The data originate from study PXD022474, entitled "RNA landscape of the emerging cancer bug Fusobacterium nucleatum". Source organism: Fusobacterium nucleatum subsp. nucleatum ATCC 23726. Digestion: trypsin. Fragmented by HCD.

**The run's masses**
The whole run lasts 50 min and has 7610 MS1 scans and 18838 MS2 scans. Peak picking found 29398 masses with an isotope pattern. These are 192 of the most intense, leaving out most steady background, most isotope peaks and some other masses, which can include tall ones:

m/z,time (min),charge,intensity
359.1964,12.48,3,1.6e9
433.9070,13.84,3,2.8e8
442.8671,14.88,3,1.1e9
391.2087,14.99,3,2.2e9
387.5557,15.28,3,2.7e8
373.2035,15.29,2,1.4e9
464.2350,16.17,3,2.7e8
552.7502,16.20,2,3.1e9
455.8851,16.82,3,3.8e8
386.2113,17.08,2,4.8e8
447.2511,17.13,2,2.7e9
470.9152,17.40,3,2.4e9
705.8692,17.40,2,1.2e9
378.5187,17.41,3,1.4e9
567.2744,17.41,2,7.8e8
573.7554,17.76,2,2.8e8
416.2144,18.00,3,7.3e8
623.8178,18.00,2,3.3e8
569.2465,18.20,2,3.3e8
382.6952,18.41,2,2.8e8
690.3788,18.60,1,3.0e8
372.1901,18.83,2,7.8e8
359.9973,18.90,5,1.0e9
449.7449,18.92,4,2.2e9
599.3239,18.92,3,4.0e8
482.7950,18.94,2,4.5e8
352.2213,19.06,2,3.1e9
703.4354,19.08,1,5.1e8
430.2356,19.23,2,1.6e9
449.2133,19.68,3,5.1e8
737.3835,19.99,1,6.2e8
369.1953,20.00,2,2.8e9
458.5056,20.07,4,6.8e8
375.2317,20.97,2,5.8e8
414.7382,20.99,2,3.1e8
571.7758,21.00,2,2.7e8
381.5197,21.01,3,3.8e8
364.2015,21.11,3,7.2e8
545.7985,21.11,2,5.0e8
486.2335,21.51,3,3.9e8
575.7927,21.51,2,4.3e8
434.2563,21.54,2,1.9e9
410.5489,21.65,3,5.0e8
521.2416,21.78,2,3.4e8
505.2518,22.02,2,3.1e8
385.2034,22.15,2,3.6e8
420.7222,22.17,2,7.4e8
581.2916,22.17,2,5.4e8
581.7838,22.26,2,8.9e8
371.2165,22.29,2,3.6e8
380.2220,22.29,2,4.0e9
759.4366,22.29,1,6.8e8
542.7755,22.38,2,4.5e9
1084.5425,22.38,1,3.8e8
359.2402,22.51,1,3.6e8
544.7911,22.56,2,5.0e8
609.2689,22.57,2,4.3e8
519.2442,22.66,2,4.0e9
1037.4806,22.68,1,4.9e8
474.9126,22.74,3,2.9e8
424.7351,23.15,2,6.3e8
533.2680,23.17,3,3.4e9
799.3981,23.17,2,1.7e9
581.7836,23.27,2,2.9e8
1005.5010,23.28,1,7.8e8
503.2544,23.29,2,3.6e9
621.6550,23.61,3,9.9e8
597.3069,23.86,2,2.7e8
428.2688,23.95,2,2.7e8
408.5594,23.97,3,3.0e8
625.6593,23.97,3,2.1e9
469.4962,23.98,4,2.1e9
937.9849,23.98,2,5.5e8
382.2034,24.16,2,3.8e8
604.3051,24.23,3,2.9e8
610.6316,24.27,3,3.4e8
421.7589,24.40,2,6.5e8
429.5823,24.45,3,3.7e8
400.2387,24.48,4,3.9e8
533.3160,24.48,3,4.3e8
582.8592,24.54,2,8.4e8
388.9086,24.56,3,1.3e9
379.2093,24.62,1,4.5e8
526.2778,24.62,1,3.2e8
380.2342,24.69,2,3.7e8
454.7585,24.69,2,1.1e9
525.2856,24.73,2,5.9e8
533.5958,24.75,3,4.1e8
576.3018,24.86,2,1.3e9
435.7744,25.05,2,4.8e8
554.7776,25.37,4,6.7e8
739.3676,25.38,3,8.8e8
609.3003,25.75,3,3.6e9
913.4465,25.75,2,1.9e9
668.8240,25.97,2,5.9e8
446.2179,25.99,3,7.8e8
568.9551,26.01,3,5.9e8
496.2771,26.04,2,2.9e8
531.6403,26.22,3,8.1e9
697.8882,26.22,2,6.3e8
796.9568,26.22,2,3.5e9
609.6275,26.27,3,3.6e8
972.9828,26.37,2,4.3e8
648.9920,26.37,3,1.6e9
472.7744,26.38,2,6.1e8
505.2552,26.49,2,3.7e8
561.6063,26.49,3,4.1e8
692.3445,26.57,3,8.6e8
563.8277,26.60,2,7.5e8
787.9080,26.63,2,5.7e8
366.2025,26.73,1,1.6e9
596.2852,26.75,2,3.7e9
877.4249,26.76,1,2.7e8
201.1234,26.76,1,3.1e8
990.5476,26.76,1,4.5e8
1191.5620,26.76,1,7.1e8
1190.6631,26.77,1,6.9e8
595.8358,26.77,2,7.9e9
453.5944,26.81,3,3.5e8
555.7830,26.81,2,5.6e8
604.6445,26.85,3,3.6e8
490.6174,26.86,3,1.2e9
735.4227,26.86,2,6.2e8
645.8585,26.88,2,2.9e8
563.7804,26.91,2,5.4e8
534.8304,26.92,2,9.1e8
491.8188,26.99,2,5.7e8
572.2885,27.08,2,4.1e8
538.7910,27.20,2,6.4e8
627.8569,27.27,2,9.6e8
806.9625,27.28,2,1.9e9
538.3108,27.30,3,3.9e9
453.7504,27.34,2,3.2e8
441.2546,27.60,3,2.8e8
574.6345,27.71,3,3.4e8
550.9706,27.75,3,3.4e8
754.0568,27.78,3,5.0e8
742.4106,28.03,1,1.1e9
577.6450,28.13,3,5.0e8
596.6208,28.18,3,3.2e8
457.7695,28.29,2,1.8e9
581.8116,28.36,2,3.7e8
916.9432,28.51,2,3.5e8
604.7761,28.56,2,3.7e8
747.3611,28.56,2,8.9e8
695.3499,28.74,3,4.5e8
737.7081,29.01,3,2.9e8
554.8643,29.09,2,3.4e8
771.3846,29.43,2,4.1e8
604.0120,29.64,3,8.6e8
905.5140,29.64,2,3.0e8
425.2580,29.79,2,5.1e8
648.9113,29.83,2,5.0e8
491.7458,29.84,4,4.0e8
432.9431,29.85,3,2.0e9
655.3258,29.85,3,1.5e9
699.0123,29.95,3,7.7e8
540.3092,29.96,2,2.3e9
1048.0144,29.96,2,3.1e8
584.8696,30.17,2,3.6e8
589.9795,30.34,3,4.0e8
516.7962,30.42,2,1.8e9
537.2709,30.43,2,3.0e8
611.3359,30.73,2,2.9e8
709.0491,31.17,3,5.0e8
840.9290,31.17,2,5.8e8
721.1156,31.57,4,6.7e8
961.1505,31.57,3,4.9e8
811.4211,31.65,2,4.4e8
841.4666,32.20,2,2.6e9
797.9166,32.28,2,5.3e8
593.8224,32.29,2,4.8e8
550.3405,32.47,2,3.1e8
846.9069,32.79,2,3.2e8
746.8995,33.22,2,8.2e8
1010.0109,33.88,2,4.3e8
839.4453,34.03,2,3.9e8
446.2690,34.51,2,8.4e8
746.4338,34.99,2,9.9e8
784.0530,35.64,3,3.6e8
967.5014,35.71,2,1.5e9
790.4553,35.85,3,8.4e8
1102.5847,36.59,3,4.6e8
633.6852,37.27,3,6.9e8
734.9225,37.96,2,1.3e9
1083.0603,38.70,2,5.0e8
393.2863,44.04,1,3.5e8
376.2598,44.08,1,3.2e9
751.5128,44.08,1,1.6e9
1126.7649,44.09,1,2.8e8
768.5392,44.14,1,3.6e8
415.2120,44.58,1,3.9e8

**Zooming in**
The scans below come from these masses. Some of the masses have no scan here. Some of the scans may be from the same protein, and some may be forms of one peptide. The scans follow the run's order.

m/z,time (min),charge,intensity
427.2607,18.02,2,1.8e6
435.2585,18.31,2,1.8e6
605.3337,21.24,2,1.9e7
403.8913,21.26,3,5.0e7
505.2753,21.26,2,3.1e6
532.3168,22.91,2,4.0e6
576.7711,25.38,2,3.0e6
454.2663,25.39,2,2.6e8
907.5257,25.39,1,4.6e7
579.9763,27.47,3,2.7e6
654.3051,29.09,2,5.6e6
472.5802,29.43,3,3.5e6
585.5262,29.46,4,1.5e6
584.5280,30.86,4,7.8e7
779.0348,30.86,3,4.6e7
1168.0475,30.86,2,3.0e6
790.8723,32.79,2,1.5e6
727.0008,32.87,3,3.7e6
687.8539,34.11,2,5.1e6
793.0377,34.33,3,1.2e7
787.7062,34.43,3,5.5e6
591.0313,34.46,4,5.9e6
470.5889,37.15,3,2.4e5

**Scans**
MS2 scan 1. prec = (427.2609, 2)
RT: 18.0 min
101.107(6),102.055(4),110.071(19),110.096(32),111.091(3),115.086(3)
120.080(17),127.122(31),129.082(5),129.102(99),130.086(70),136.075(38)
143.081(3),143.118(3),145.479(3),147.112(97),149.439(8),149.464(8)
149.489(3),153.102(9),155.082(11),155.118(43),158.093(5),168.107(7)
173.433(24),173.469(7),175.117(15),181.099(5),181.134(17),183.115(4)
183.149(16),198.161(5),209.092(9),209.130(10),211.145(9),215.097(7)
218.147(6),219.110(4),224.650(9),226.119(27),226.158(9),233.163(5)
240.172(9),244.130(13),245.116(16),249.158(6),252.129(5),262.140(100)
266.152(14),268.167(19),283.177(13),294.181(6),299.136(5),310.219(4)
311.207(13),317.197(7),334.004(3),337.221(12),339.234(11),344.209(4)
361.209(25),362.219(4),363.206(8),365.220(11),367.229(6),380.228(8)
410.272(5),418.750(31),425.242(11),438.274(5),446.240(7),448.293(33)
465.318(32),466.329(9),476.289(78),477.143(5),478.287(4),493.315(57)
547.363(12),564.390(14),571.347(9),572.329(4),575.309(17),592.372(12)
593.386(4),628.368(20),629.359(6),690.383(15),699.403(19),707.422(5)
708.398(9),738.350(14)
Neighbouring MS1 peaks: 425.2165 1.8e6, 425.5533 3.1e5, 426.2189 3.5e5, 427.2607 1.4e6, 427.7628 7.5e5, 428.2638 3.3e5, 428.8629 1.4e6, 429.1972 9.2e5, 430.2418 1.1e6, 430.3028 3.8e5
Proposed sequence: [+26.0157]-KAGPIVDK [0.90]
Source protein: Metallo-beta-lactamase domain protein (HMPREF0397_1186, D5RDA1)
Fragment ions:
101.107 → K immonium
127.122 → a1
129.102 → y1-H2O
130.086 → y1-NH3
147.112 → y1
155.082 → int. GP
155.118 → b1
183.149 → int. PI-CO
198.161 → a2
209.130 → b2-NH3
211.145 → int. PI
226.119 → int. AGP
226.158 → b2
244.130 → y2-H2O
245.116 → y2-NH3
262.140 → y2
266.152 → b3-NH3
268.167 → int. GPI
283.177 → b3
361.209 → y3
362.219 → b4-H2O
363.206 → b4-NH3
380.228 → b4
418.750 → precursor-NH3^2
425.242 → int. PIVD
465.318 → a5
476.289 → b5-NH3
493.315 → b5
564.390 → a6
571.347 → y5
592.372 → b6
628.368 → y6
690.383 → b7-NH3
699.403 → y7
707.422 → b7

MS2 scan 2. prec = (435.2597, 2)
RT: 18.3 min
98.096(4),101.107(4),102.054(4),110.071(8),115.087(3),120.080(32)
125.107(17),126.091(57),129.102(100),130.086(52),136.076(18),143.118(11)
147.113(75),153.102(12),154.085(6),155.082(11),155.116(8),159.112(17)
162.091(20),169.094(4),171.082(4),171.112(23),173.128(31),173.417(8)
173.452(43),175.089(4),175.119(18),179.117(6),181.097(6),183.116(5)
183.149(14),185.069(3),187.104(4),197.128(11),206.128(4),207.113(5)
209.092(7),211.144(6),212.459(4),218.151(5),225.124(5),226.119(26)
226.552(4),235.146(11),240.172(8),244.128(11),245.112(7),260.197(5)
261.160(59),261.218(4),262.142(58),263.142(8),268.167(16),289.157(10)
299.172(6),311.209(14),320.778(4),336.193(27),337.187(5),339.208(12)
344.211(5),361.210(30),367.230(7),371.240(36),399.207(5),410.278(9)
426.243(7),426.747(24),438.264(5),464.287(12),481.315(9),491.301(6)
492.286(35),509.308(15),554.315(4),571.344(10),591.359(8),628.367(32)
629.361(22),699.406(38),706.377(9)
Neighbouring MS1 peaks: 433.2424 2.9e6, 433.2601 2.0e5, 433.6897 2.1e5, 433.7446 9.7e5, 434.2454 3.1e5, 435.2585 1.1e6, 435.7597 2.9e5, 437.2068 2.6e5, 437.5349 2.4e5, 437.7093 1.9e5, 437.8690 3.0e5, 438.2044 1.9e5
Compared with scan 1, the neutral mass is about 16.00 Da heavier. Recurring here: scan 1's y1, y2, y3, y5, y6 and y7. Shifted by that mass: scan 1's b1 to 171.112, b3 to 299.172, b5 to 509.308.
Proposed sequence: [+42.0106]-KAGPIVDK [0.90]
Source protein: Metallo-beta-lactamase domain protein (HMPREF0397_1186, D5RDA1)
Fragment ions:
101.107 → K immonium
129.102 → y1-H2O
130.086 → y1-NH3
143.118 → a1
147.113 → y1
171.112 → b1
225.124 → b2-NH3
226.119 → int. AGP
244.128 → y2-H2O
245.112 → y2-NH3
262.142 → y2
268.167 → int. GPI
299.172 → b3
361.210 → y3
426.747 → precursor-NH3^2
481.315 → a5
491.301 → b5-H2O
492.286 → b5-NH3
509.308 → b5
554.315 → y5-NH3
571.344 → y5
591.359 → b6-NH3
628.367 → y6
699.406 → y7
706.377 → b7-NH3

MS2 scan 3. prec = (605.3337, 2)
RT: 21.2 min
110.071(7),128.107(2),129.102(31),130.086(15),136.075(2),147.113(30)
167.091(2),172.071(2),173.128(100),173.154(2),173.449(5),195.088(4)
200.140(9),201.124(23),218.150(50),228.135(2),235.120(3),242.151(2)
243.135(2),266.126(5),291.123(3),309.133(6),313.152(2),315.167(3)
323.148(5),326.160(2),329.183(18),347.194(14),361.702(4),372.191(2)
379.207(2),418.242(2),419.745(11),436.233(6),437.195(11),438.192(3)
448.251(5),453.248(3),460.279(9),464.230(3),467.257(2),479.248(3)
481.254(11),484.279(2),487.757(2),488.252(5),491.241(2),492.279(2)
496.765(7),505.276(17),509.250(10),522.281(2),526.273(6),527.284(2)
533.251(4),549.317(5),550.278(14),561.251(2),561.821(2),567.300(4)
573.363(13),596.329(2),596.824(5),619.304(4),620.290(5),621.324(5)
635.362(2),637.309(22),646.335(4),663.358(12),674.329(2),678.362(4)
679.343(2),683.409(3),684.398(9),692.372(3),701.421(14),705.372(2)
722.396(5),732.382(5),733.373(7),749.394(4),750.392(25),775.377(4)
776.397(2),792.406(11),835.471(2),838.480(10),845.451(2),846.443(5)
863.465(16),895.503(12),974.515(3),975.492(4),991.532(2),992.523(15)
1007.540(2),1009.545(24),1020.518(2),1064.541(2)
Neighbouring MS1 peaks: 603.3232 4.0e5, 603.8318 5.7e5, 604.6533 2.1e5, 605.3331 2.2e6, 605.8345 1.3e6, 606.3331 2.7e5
Proposed sequence: SINGHQLIEAK [0.99]
Source protein: Metallo-beta-lactamase domain protein (HMPREF0397_1186, D5RDA1)
Fragment ions:
110.071 → H immonium
129.102 → y1-H2O
130.086 → y1-NH3
147.113 → y1
167.091 → int. GH-CO
172.071 → int. NG
173.128 → a2
195.088 → int. GH
200.140 → y2-H2O
201.124 → b2
218.150 → y2
228.135 → int. IN
242.151 → int. QL
243.135 → int. IE
266.126 → int. HQ
309.133 → int. NGH
315.167 → b3
323.148 → int. GHQ
329.183 → y3-H2O
347.194 → y3
372.191 → b4
419.745 → y7^2
436.233 → int. GHQL
448.251 → y8^2
460.279 → y4
481.254 → a5
484.279 → int. QLIE
487.757 → b9-H2O^2
488.252 → b9-NH3^2
491.241 → b5-H2O
496.765 → b9^2
505.276 → y9^2
509.250 → b5
561.821 → y10^2
573.363 → y5
596.329 → precursor-H2O^2
596.824 → precursor-NH3^2
619.304 → b6-H2O
637.309 → b6
683.409 → y6-H2O
684.398 → y6-NH3
701.421 → y6
722.396 → a7
732.382 → b7-H2O
733.373 → b7-NH3
750.392 → b7
838.480 → y7
846.443 → b8-NH3
895.503 → y8
974.515 → b9-H2O
975.492 → b9-NH3
991.532 → y9-H2O
992.523 → b9
1009.545 → y9

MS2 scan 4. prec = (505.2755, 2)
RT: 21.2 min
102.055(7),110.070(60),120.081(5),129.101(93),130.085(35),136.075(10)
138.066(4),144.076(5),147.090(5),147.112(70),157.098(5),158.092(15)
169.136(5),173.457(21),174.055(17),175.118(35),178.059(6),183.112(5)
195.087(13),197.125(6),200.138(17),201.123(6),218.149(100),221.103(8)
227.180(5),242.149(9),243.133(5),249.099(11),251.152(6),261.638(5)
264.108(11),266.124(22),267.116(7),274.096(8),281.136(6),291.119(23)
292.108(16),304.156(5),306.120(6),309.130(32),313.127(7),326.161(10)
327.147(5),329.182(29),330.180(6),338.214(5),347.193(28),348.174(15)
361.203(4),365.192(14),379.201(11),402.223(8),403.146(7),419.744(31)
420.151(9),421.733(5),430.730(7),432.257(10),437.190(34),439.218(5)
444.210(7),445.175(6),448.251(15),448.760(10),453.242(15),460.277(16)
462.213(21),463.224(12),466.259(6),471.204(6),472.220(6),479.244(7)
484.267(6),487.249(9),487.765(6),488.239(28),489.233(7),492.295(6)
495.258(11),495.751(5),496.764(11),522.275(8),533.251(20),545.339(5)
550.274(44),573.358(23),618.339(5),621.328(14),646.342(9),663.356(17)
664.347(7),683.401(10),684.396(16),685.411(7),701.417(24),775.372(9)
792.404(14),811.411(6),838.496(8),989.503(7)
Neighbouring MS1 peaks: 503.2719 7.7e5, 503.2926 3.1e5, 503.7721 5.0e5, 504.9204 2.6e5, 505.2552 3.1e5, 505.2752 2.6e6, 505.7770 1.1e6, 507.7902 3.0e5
Relative to scan 3, this peptide measures about 200.12 Da lighter. The two peak together, so the shorter may have broken off the longer in the ion source. Recurring here: that scan's y1, y2, y3, y4, y5, y6, y7^2 and y8^2. Shifted by that mass: scan 3's b5 to 309.130 (b3 here), b6 to 437.190 (b4 here), b7 to 550.274 (b5 here), b9 to 792.404 (b7 here).
Proposed sequence: NGHQLIEAK [0.99]
Source protein: Metallo-beta-lactamase domain protein (HMPREF0397_1186, D5RDA1)
Fragment ions:
102.055 → E immonium
110.070 → H immonium
129.101 → y1-H2O
130.085 → y1-NH3
144.076 → a2
147.112 → y1
195.087 → int. GH
200.138 → y2-H2O
201.123 → y2-NH3
218.149 → y2
242.149 → int. QL
243.133 → int. IE
266.124 → int. HQ
281.136 → a3
291.119 → b3-H2O
292.108 → b3-NH3
309.130 → b3
329.182 → y3-H2O
347.193 → y3
419.744 → y7^2
437.190 → b4
448.251 → y8^2
460.277 → y4
492.295 → int. HQLI
496.764 → precursor-NH3^2
522.275 → a5
533.251 → b5-NH3
550.274 → b5
573.358 → y5
663.356 → b6
683.401 → y6-H2O
684.396 → y6-NH3
701.417 → y6
775.372 → b7-NH3
792.404 → b7

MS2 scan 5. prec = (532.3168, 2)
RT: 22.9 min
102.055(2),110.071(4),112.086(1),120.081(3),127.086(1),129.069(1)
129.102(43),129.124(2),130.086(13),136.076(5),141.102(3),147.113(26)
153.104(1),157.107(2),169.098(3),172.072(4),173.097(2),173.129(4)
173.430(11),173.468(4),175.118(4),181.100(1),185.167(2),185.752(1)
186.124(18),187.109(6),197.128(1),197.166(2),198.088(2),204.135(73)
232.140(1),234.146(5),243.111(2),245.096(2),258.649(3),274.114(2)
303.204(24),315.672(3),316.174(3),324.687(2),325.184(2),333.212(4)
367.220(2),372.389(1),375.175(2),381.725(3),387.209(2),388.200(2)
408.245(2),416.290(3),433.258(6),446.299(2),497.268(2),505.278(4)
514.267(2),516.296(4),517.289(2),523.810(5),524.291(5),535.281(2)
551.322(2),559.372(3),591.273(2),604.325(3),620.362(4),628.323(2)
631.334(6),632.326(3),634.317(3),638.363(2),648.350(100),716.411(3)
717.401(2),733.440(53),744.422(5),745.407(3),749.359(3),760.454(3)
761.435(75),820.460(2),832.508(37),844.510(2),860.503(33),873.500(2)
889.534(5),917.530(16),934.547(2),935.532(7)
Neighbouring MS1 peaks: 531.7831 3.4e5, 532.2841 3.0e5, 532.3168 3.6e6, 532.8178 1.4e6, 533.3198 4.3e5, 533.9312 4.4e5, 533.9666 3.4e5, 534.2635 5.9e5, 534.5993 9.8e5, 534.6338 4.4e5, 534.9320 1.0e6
Proposed sequence: RYLTNIVGK [0.99]
Source protein: Metallo-beta-lactamase domain protein (HMPREF0397_1186, D5RDA1)
Fragment ions:
112.086 → R-NH3 immonium
129.102 → y1-H2O
130.086 → y1-NH3
136.076 → Y immonium
147.113 → y1
186.124 → y2-H2O
187.109 → y2-NH3
204.135 → y2
258.649 → b4-H2O^2
303.204 → y3
315.672 → b5-H2O^2
416.290 → y4
433.258 → b3
516.296 → b4-H2O
523.810 → precursor-NH3^2
648.350 → b5
733.440 → a6
761.435 → b6
832.508 → a7
860.503 → b7
889.534 → a8
917.530 → b8

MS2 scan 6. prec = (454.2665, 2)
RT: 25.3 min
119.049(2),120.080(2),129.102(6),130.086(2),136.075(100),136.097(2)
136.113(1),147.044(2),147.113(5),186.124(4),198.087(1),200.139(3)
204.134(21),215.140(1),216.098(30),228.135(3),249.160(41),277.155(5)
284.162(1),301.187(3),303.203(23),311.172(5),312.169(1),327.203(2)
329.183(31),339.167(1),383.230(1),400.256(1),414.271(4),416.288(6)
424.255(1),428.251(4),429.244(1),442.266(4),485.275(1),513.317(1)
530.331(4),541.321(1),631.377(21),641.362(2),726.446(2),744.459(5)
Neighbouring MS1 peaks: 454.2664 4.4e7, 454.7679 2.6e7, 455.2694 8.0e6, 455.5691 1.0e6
Relative to scan 5, this peptide measures about 156.10 Da lighter. The peaks in common include scan 5's y1, y2, y3 and y4. Moved by the same mass: that scan's b3 to 277.155 (b2 here).
Proposed sequence: YLTNIVGK [0.99]
Source protein: Metallo-beta-lactamase domain protein (HMPREF0397_1186, D5RDA1)
Fragment ions:
129.102 → y1-H2O
130.086 → y1-NH3
136.075 → Y immonium
147.113 → y1
186.124 → y2-H2O
198.087 → int. TN-H2O
200.139 → int. NI-CO
204.134 → y2
215.140 → int. LT
216.098 → int. TN
228.135 → int. NI
249.160 → a2
277.155 → b2
303.203 → y3
311.172 → int. LTN-H2O
327.203 → int. NIV
329.183 → int. LTN
416.288 → y4
428.251 → int. TNIV
442.266 → int. LTNI
530.331 → y5
631.377 → y6
726.446 → y7-H2O
744.459 → y7

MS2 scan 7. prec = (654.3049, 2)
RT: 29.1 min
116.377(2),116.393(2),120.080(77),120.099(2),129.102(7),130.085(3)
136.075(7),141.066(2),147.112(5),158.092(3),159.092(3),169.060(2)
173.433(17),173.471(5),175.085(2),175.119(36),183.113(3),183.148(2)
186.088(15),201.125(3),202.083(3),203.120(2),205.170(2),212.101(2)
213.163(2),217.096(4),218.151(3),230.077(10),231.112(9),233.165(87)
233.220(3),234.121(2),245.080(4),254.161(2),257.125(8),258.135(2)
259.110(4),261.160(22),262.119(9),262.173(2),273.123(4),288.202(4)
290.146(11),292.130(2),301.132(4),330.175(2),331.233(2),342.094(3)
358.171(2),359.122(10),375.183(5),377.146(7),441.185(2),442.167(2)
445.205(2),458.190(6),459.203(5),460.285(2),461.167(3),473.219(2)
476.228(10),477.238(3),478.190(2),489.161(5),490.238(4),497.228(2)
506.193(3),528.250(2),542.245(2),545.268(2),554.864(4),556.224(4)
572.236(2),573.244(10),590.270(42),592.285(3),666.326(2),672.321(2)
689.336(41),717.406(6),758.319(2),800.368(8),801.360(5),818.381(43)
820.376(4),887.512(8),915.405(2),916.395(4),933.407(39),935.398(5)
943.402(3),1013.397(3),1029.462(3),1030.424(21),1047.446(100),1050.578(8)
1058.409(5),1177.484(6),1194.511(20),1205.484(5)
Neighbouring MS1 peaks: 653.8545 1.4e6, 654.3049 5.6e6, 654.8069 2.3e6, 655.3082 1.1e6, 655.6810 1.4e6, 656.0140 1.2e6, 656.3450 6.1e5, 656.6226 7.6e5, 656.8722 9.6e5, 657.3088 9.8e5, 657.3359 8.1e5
Proposed sequence: LFNDEVNWDR [0.99]
Source protein: Metallo-beta-lactamase domain protein (HMPREF0397_1186, D5RDA1)
Fragment ions:
120.080 → F immonium
158.092 → y1-NH3
159.092 → W immonium
175.119 → y1
202.083 → int. ND-CO
230.077 → int. ND
233.165 → a2
261.160 → b2
262.119 → int. FN
273.123 → y2-NH3
290.146 → y2
301.132 → int. NW
359.122 → int. NDE
377.146 → int. FND
458.190 → int. NDEV
459.203 → y3-NH3
476.228 → y3
506.193 → int. FNDE
573.244 → y4-NH3
590.270 → y4
689.336 → y5
800.368 → y6-H2O
801.360 → y6-NH3
818.381 → y6
915.405 → y7-H2O
933.407 → y7
1030.424 → y8-NH3
1047.446 → y8
1177.484 → y9-NH3
1194.511 → y9

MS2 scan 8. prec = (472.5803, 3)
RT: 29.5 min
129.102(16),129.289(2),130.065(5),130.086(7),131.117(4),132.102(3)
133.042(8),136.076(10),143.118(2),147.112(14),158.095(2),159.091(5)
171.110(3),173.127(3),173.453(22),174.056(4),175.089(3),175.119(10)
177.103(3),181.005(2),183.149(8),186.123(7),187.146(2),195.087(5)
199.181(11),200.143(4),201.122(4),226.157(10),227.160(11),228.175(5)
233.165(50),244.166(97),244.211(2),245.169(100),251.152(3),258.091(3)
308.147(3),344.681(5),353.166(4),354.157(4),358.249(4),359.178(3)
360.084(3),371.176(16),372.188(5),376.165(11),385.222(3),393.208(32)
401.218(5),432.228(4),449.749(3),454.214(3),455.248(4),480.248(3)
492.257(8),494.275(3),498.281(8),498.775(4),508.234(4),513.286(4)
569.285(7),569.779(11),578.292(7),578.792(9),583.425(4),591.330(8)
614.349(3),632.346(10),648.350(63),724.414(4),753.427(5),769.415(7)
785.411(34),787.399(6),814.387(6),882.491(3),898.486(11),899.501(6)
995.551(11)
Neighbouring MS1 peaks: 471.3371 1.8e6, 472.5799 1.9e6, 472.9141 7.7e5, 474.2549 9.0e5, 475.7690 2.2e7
Proposed sequence: FIC[+57.0215]PLHGVVW[+31.9898]R [0.90]
Source protein: Metallo-beta-lactamase domain protein (HMPREF0397_1186, D5RDA1)
Fragment ions:
133.042 → C(cam) immonium
158.095 → y1-NH3
159.091 → W immonium
175.119 → y1
233.165 → a2
371.176 → int. IC[+57.0215]P
376.165 → y2-NH3
393.208 → y6^2
449.749 → y7^2
492.257 → y3
498.281 → y8^2
508.234 → int. C[+57.0215]PLH
569.779 → y9-NH3^2
578.292 → y9^2
578.792 → y9^2+i
591.330 → y4
648.350 → y5
785.411 → y6
898.486 → y7
995.551 → y8

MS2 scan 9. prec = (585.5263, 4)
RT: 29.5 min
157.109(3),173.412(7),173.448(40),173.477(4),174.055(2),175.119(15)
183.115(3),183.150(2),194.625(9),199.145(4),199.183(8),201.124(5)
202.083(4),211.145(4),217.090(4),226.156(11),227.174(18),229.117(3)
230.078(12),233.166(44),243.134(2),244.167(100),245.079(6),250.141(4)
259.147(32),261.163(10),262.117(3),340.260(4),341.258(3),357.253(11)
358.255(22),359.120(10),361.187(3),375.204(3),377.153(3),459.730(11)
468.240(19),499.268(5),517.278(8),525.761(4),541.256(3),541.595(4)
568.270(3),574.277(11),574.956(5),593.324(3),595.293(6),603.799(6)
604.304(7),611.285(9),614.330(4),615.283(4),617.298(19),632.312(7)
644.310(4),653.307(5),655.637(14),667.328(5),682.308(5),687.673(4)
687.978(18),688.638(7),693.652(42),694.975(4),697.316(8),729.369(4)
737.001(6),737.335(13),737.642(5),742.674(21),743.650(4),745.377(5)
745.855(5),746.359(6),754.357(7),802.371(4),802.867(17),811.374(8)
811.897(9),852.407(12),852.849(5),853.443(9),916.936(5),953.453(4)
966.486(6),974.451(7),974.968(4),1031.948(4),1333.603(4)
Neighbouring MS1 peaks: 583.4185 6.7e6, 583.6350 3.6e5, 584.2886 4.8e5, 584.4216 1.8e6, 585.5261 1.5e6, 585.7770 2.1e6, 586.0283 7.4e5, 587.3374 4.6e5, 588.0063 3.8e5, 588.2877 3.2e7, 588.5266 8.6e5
Proposed sequence: LFNDEVNWDRDW[+3.9949]LDEGRR [0.85]
Source protein: Metallo-beta-lactamase domain protein (HMPREF0397_1186, D5RDA1)
Fragment ions:
157.109 → y1-H2O
175.119 → y1
194.625 → y3^2
202.083 → int. ND-CO
230.078 → int. ND
233.166 → a2
245.079 → int. DE
250.141 → y4-H2O^2
259.147 → y4^2
261.163 → b2
359.120 → int. NDE
375.204 → b3
459.730 → y7-NH3^2
468.240 → y7^2
499.268 → y4-H2O
517.278 → y4
525.761 → y8^2
541.256 → y12^3
541.595 → y12^3+i
574.277 → y13^3
595.293 → y9-NH3^2
603.799 → y9^2
604.304 → y9^2+i
615.283 → y5-NH3
617.298 → y14^3
632.312 → y5
655.637 → y15^3
693.652 → y16^3
742.674 → y17^3
745.855 → y11-NH3^2
746.359 → y11-NH3^2+i
754.357 → y11^2
802.371 → y12-H2O^2
802.867 → y12-NH3^2
811.374 → y12^2
852.407 → y13-NH3^2
916.936 → y14-NH3^2
974.451 → y15-NH3^2

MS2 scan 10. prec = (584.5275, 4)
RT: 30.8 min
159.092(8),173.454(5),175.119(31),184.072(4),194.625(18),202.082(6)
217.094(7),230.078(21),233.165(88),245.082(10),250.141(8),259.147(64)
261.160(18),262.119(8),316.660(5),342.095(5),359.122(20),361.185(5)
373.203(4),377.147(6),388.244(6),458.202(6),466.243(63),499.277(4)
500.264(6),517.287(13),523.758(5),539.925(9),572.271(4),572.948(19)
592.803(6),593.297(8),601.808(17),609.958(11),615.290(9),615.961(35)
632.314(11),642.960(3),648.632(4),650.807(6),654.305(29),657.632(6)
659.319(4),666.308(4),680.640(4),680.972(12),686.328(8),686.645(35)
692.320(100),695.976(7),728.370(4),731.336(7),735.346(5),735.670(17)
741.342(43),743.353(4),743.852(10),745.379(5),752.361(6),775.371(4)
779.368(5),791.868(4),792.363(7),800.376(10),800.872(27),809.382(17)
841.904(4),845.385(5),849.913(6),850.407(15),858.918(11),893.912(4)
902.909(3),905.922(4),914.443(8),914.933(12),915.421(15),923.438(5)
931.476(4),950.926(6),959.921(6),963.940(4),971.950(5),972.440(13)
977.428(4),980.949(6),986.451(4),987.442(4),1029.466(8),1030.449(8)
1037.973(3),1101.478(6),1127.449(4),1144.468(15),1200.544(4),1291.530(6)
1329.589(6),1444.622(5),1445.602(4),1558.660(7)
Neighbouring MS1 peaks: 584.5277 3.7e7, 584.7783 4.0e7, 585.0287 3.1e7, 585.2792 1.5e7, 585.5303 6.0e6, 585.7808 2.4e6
Compared with scan 9, the neutral mass is about 4.00 Da lighter. The peaks in common include scan 9's b2, y1, y3^2, y4, y4^2 and y5. Moved by the same mass, divided by the ion's charge: that scan's y7^2 to 466.243, y8^2 to 523.758, y9^2 to 601.808, y11^2 to 752.361, y12^2 to 809.382.
Proposed sequence: LFNDEVNWDRDWLDEGRR [0.99]
Source protein: Metallo-beta-lactamase domain protein (HMPREF0397_1186, D5RDA1)
Fragment ions:
159.092 → W immonium
175.119 → y1
194.625 → y3^2
202.082 → int. ND-CO
230.078 → int. ND
233.165 → a2
250.141 → y4-H2O^2
259.147 → y4^2
261.160 → b2
262.119 → int. FN
316.660 → y5^2
359.122 → int. NDE
373.203 → y6^2
377.147 → int. FND
388.244 → y3
458.202 → int. DEGR
466.243 → y7^2
499.277 → y4-H2O
500.264 → y4-NH3
517.287 → y4
523.758 → y8^2
539.925 → y12^3
572.948 → y13^3
592.803 → y9-H2O^2
593.297 → y9-NH3^2
601.808 → y9^2
615.290 → y5-NH3
615.961 → y14^3
632.314 → y5
650.807 → y10-NH3^2
654.305 → y15^3
659.319 → y10^2
692.320 → y16^3
728.370 → y6-NH3
741.342 → y17^3
743.353 → y11-H2O^2
743.852 → y11-NH3^2
752.361 → y11^2
800.376 → y12-H2O^2
800.872 → y12-NH3^2
809.382 → y12^2
849.913 → y13-H2O^2
850.407 → y13-NH3^2
858.918 → y13^2
914.443 → y7-NH3
914.933 → y14-NH3^2
923.438 → y14^2
931.476 → y7
971.950 → y15-H2O^2
972.440 → y15-NH3^2
980.949 → y15^2
1037.973 → y16^2

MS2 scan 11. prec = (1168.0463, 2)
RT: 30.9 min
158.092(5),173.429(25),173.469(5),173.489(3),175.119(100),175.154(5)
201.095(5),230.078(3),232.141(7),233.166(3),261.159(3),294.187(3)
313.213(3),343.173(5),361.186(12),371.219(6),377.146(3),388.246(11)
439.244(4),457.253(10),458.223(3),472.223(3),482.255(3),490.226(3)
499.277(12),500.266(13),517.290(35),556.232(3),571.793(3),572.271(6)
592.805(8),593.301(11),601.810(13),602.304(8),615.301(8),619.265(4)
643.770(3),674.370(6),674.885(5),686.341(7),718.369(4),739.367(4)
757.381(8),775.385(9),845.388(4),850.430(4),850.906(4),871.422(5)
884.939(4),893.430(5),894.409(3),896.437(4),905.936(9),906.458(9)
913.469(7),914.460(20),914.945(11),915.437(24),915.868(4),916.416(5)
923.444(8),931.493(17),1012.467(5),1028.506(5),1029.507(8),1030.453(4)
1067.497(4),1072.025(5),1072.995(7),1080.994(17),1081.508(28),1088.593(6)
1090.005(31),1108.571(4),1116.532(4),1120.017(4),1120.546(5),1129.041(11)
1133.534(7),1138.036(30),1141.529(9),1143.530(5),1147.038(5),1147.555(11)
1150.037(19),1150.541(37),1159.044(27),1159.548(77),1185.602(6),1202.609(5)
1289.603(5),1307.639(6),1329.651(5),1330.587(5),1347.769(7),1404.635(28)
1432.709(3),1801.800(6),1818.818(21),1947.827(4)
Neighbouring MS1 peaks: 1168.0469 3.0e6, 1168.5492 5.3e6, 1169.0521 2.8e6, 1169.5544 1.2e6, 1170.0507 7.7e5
Same neutral mass as scan 10, in a different charge state and at about the same time. Shared peaks include scan 10's b2, y1, y3, y4, y7, y9^2 and y14^2.
Proposed sequence: LFNDEVNWDRDWLDEGRR [0.99]
Source protein: Metallo-beta-lactamase domain protein (HMPREF0397_1186, D5RDA1)
Fragment ions:
158.092 → y1-NH3
175.119 → y1
230.078 → int. ND
233.166 → a2
261.159 → b2
313.213 → y2-H2O
343.173 → int. EGR
371.219 → y3-NH3
377.146 → int. FND
388.246 → y3
472.223 → b4-H2O
490.226 → b4
499.277 → y4-H2O
500.266 → y4-NH3
517.290 → y4
592.805 → y9-H2O^2
593.301 → y9-NH3^2
601.810 → y9^2
619.265 → b5
913.469 → y7-H2O
914.460 → y7-NH3
914.945 → y14-NH3^2
923.444 → y14^2
931.493 → y7
1028.506 → y8-H2O
1080.994 → b17^2
1159.044 → precursor-H2O^2
1159.548 → precursor-NH3^2
1185.602 → y9-NH3
1202.609 → y9
1289.603 → b10
1404.635 → b11
1801.800 → b14-NH3
1818.818 → b14
1947.827 → b15

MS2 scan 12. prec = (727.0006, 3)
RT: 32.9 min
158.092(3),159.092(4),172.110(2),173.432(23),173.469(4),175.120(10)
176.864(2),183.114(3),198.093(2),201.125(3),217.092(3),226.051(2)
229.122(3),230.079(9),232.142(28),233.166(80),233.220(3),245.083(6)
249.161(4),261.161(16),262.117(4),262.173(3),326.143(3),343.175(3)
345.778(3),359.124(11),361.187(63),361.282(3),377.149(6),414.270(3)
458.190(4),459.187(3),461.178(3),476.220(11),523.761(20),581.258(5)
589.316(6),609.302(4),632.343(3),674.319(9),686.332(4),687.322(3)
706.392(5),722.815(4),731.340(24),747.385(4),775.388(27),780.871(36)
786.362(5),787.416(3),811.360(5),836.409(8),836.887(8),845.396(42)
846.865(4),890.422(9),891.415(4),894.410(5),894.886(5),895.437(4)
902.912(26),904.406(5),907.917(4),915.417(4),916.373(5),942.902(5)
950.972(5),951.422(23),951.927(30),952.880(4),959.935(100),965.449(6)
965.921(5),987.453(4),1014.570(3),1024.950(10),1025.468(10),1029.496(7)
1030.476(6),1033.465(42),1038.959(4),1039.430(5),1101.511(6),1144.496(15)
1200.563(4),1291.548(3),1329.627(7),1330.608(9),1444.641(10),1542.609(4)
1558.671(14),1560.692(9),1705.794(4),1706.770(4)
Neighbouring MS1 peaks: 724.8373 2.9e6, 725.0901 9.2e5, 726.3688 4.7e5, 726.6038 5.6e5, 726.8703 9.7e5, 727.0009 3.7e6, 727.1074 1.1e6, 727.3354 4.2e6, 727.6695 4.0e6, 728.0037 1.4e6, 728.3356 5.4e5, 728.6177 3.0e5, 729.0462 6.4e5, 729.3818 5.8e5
Against scan 11, the neutral mass is about 156.10 Da lighter. The peaks in common include that scan's b2 and y1. Shifted by that mass, divided by the ion's charge: scan 11's y3 to 232.142 (y2 here), y4 to 361.187 (y3 here), y7 to 775.388 (y6 here), y9^2 to 523.761 (y8^2 here), y14^2 to 845.396 (y13^2 here).
Proposed sequence: LFNDEVNWDRDWLDEGR [0.99]
Source protein: Metallo-beta-lactamase domain protein (HMPREF0397_1186, D5RDA1)
Fragment ions:
158.092 → y1-NH3
159.092 → W immonium
175.120 → y1
201.125 → int. EV-CO
229.122 → int. EV
230.079 → int. ND
232.142 → y2
233.166 → a2
261.161 → b2
343.175 → y3-H2O
359.124 → int. NDE
361.187 → y3
377.149 → int. FND
458.190 → int. NDEV
459.187 → y4-NH3
476.220 → y4
523.761 → y8^2
581.258 → y9^2
674.319 → y10^2
722.815 → y11-NH3^2
731.340 → y11^2
775.388 → y6
780.871 → y12^2
836.887 → y13-NH3^2
845.396 → y13^2
890.422 → y7
894.410 → y14-NH3^2
902.912 → y14^2
951.422 → y15-NH3^2
951.927 → y15-NH3^2+i
959.935 → y15^2
965.449 → b15-H2O^2
965.921 → b15-NH3^2
1024.950 → y16-NH3^2
1029.496 → y8-NH3
1033.465 → y16^2
1144.496 → y9-NH3
1329.627 → y10-H2O
1330.608 → y10-NH3
1444.641 → y11-NH3
1560.692 → y12

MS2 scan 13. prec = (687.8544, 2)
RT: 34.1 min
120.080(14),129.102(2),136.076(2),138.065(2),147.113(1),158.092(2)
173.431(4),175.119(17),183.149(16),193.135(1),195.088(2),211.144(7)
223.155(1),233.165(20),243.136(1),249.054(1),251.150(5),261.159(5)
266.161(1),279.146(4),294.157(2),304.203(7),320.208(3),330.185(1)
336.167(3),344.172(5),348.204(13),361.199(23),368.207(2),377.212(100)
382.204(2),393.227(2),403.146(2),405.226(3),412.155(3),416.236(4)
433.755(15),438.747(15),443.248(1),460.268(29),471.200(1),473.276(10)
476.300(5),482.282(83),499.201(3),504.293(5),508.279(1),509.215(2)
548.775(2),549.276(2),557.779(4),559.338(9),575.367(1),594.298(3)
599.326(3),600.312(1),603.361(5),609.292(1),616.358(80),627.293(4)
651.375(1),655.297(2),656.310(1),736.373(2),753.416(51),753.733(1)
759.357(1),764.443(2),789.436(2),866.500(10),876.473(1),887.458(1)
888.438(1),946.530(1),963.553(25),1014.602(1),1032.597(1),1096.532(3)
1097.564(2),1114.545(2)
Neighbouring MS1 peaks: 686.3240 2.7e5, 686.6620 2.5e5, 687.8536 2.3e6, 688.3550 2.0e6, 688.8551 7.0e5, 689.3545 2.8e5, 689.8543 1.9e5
Proposed sequence: FIC[+47.9847]PLHGVVWR [0.90]
Source protein: Metallo-beta-lactamase domain protein (HMPREF0397_1186, D5RDA1)
Fragment ions:
120.080 → F immonium
158.092 → y1-NH3
175.119 → y1
183.149 → int. PL-CO
195.088 → int. HG
211.144 → int. PL
223.155 → int. LH-CO
233.165 → a2
249.054 → int. C[+47.9847]P
251.150 → int. LH
261.159 → b2
294.157 → int. HGV
344.172 → y2-NH3
348.204 → int. PLH
361.199 → y2
377.212 → y6^2
393.227 → int. HGVV
405.226 → int. PLHG
412.155 → b3
433.755 → y7^2
460.268 → y3
482.282 → y8^2
499.201 → int. C[+47.9847]PLH
504.293 → int. PLHGV
557.779 → y9^2
559.338 → y4
599.326 → y5-NH3
603.361 → int. PLHGVV
616.358 → y5
753.416 → y6
759.357 → b6
866.500 → y7
946.530 → y8-NH3
963.553 → y8
1114.545 → y9

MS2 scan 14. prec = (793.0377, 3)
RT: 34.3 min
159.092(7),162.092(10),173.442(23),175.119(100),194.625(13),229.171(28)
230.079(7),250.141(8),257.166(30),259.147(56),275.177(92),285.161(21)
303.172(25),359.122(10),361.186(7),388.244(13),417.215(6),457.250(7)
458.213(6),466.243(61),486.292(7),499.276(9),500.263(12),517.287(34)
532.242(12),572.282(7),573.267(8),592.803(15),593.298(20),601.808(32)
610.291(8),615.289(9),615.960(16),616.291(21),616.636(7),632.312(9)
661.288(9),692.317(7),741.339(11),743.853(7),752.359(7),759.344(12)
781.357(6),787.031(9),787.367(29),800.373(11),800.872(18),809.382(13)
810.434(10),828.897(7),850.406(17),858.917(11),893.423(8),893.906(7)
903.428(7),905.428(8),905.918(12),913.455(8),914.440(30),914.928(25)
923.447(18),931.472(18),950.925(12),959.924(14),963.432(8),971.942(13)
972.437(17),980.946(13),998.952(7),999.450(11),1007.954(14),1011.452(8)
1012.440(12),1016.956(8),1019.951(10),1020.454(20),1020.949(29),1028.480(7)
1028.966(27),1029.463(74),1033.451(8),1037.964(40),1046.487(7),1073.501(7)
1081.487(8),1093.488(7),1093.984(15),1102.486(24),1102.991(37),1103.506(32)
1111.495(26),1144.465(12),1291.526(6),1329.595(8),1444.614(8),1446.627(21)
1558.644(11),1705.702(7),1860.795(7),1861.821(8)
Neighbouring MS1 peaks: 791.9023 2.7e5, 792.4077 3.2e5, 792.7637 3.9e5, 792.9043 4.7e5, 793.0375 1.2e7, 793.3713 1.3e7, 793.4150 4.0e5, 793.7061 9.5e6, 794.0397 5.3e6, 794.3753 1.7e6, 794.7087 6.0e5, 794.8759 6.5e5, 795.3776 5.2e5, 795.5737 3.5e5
Compared with scan 10, the neutral mass is about 42.01 Da heavier. The peaks in common include that scan's y11^2, y12^2, y13^2, y14^2, y15^2, y16^2, y16^3 and y17^3. Shifted by that mass: that scan's b2 to 303.172.
Proposed sequence: [+42.0106]-LFNDEVNWDRDWLDEGRR [0.80]
Source protein: Metallo-beta-lactamase domain protein (HMPREF0397_1186, D5RDA1), if the peptide is right
Fragment ions:
159.092 → W immonium
175.119 → y1
194.625 → y3^2
230.079 → int. ND
250.141 → y4-H2O^2
259.147 → y4^2
275.177 → a2
285.161 → b2-H2O
303.172 → b2
359.122 → int. NDE
388.244 → y3
417.215 → b3
458.213 → int. WDR
466.243 → y7^2
499.276 → y4-H2O
500.263 → y4-NH3
517.287 → y4
532.242 → b4
592.803 → y9-H2O^2
593.298 → y9-NH3^2
601.808 → y9^2
615.289 → y5-NH3
632.312 → y5
661.288 → b5
692.317 → y16^3
741.339 → y17^3
743.853 → y11-NH3^2
752.359 → y11^2
787.031 → precursor-H2O^3
787.367 → precursor-NH3^3
800.373 → y12-H2O^2
800.872 → y12-NH3^2
809.382 → y12^2
850.406 → y13-NH3^2
858.917 → y13^2
913.455 → y7-H2O
914.440 → y7-NH3
914.928 → y14-NH3^2
923.447 → y14^2
931.472 → y7
971.942 → y15-H2O^2
972.437 → y15-NH3^2
980.946 → y15^2
1028.480 → y8-H2O
1028.966 → y16-H2O^2
1029.463 → y8-NH3
1037.964 → y16^2
1046.487 → y8
1093.488 → b17-NH3^2
1093.984 → b17-NH3^2+i
1102.486 → y17-H2O^2
1102.991 → y17-NH3^2
1111.495 → y17^2
1446.627 → b11
1860.795 → b14

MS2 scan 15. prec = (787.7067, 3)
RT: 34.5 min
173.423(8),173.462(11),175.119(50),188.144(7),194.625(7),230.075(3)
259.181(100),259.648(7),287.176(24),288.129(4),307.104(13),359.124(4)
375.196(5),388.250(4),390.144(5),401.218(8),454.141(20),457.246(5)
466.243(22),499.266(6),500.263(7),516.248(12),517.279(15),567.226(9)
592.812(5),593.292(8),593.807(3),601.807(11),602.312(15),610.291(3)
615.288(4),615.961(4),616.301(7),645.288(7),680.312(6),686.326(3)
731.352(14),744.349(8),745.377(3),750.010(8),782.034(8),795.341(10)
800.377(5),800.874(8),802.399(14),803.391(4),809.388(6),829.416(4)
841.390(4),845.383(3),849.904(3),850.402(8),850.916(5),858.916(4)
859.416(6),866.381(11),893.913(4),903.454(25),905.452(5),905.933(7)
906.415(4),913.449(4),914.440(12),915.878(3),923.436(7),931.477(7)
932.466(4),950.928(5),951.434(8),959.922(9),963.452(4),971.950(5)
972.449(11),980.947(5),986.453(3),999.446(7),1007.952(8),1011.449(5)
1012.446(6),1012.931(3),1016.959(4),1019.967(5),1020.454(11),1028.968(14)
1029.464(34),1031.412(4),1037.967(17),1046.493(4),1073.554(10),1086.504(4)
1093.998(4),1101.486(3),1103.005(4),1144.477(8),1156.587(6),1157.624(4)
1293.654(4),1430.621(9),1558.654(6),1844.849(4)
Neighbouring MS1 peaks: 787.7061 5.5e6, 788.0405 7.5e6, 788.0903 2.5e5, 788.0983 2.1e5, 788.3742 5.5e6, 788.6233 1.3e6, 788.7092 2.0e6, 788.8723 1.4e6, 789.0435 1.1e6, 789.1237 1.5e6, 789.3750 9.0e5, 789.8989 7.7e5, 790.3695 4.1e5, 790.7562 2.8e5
Compared with scan 10, the neutral mass is about 26.02 Da heavier. Shared peaks include scan 10's y7, y7^2, y9^2, y12^2, y13^2, y14^2, y15^2 and y16^2. Moved by the same mass: that scan's b2 to 287.176.
Proposed sequence: [+26.0157]-LFNDEVNWDRDWLDEGRR [0.90]
Source protein: Metallo-beta-lactamase domain protein (HMPREF0397_1186, D5RDA1)
Fragment ions:
175.119 → y1
194.625 → y3^2
259.181 → a2
287.176 → b2
401.218 → b3
466.243 → y7^2
499.266 → y4-H2O
500.263 → y4-NH3
516.248 → b4
517.279 → y4
593.292 → y9-NH3^2
601.807 → y9^2
602.312 → y9^2+i
615.288 → y5-NH3
645.288 → b5
744.349 → b6
782.034 → precursor-NH3^3
800.377 → y12-H2O^2
800.874 → y12-NH3^2
809.388 → y12^2
849.904 → y13-H2O^2
850.402 → y13-NH3^2
858.916 → y13^2
859.416 → y13^2+i
913.449 → y7-H2O
914.440 → y7-NH3
923.436 → y14^2
931.477 → y7
971.950 → y15-H2O^2
972.449 → y15-NH3^2
980.947 → y15^2
1028.968 → y16-H2O^2
1029.464 → y8-NH3
1037.967 → y16^2
1046.493 → y8
1093.998 → b17^2
1103.005 → y17-NH3^2
1430.621 → b11
1844.849 → b14

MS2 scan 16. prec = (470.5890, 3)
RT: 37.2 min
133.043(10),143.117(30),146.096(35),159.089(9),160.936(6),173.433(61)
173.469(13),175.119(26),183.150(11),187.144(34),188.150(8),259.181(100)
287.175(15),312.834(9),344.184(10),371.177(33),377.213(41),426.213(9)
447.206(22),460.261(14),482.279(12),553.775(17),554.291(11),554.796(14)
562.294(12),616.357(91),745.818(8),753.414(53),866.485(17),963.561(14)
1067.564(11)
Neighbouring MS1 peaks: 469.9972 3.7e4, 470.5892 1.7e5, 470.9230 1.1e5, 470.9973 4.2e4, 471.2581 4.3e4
Against scan 13, the neutral mass is about 35.05 Da heavier. The peaks in common include scan 13's y1, y3, y5, y6, y6^2, y8 and y8^2. Moved by the same mass: scan 13's b3 to 447.206.
Proposed sequence: [+26.0157]-FIC[+57.0215]PLHGVVWR [0.80]
Source protein: Metallo-beta-lactamase domain protein (HMPREF0397_1186, D5RDA1), if the peptide is right
Fragment ions:
133.043 → C(cam) immonium
146.096 → a1
159.089 → W immonium
175.119 → y1
259.181 → a2
287.175 → b2
371.177 → int. IC[+57.0215]P
377.213 → y6^2
426.213 → b7^2
447.206 → b3
460.261 → y3
482.279 → y8^2
553.775 → y9-NH3^2
562.294 → y9^2
616.357 → y5
753.414 → y6
963.561 → y8

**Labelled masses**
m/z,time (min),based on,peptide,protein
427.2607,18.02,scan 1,[+26.0157]-KAGPIVDK,Metallo-beta-lactamase domain protein (D5RDA1)
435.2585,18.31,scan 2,[+42.0106]-KAGPIVDK,Metallo-beta-lactamase domain protein (D5RDA1)
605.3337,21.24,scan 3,SINGHQLIEAK,Metallo-beta-lactamase domain protein (D5RDA1)
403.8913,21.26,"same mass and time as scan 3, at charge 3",SINGHQLIEAK,Metallo-beta-lactamase domain protein (D5RDA1)
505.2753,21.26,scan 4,NGHQLIEAK,Metallo-beta-lactamase domain protein (D5RDA1)
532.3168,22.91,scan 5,RYLTNIVGK,Metallo-beta-lactamase domain protein (D5RDA1)
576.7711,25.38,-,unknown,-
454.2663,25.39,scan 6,YLTNIVGK,Metallo-beta-lactamase domain protein (D5RDA1)
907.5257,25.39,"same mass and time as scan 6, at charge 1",YLTNIVGK,Metallo-beta-lactamase domain protein (D5RDA1)
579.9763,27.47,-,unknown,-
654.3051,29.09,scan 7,LFNDEVNWDR,Metallo-beta-lactamase domain protein (D5RDA1)
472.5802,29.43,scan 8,FIC[+57.0215]PLHGVVW[+31.9898]R,Metallo-beta-lactamase domain protein (D5RDA1)
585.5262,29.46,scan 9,LFNDEVNWDRDW[+3.9949]LDEGRR,Metallo-beta-lactamase domain protein (D5RDA1)
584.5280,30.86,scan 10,LFNDEVNWDRDWLDEGRR,Metallo-beta-lactamase domain protein (D5RDA1)
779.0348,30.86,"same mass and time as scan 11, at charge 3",LFNDEVNWDRDWLDEGRR,Metallo-beta-lactamase domain protein (D5RDA1)
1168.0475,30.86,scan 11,LFNDEVNWDRDWLDEGRR,Metallo-beta-lactamase domain protein (D5RDA1)
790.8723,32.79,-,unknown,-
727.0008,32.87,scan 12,LFNDEVNWDRDWLDEGR,Metallo-beta-lactamase domain protein (D5RDA1)
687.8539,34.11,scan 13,FIC[+47.9847]PLHGVVWR,Metallo-beta-lactamase domain protein (D5RDA1)
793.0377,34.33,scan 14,[+42.0106]-LFNDEVNWDRDWLDEGRR (uncertain),"Metallo-beta-lactamase domain protein (D5RDA1), if the peptide is right"
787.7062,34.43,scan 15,[+26.0157]-LFNDEVNWDRDWLDEGRR,Metallo-beta-lactamase domain protein (D5RDA1)
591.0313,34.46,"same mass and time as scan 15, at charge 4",[+26.0157]-LFNDEVNWDRDWLDEGRR,Metallo-beta-lactamase domain protein (D5RDA1)
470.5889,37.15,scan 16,[+26.0157]-FIC[+57.0215]PLHGVVWR (uncertain),"Metallo-beta-lactamase domain protein (D5RDA1), if the peptide is right"

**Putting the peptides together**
- Scans 1, 2, 3, 4, 5, 6, 7, 8, 9, 10, 11, 12, 13 and 15: 9 peptides of Metallo-beta-lactamase domain protein (HMPREF0397_1186, D5RDA1). These scans cover residues 118-128, 180-205, 216-223 and 226-236 of its 405 residues. Scans 14 and 16 may belong here too.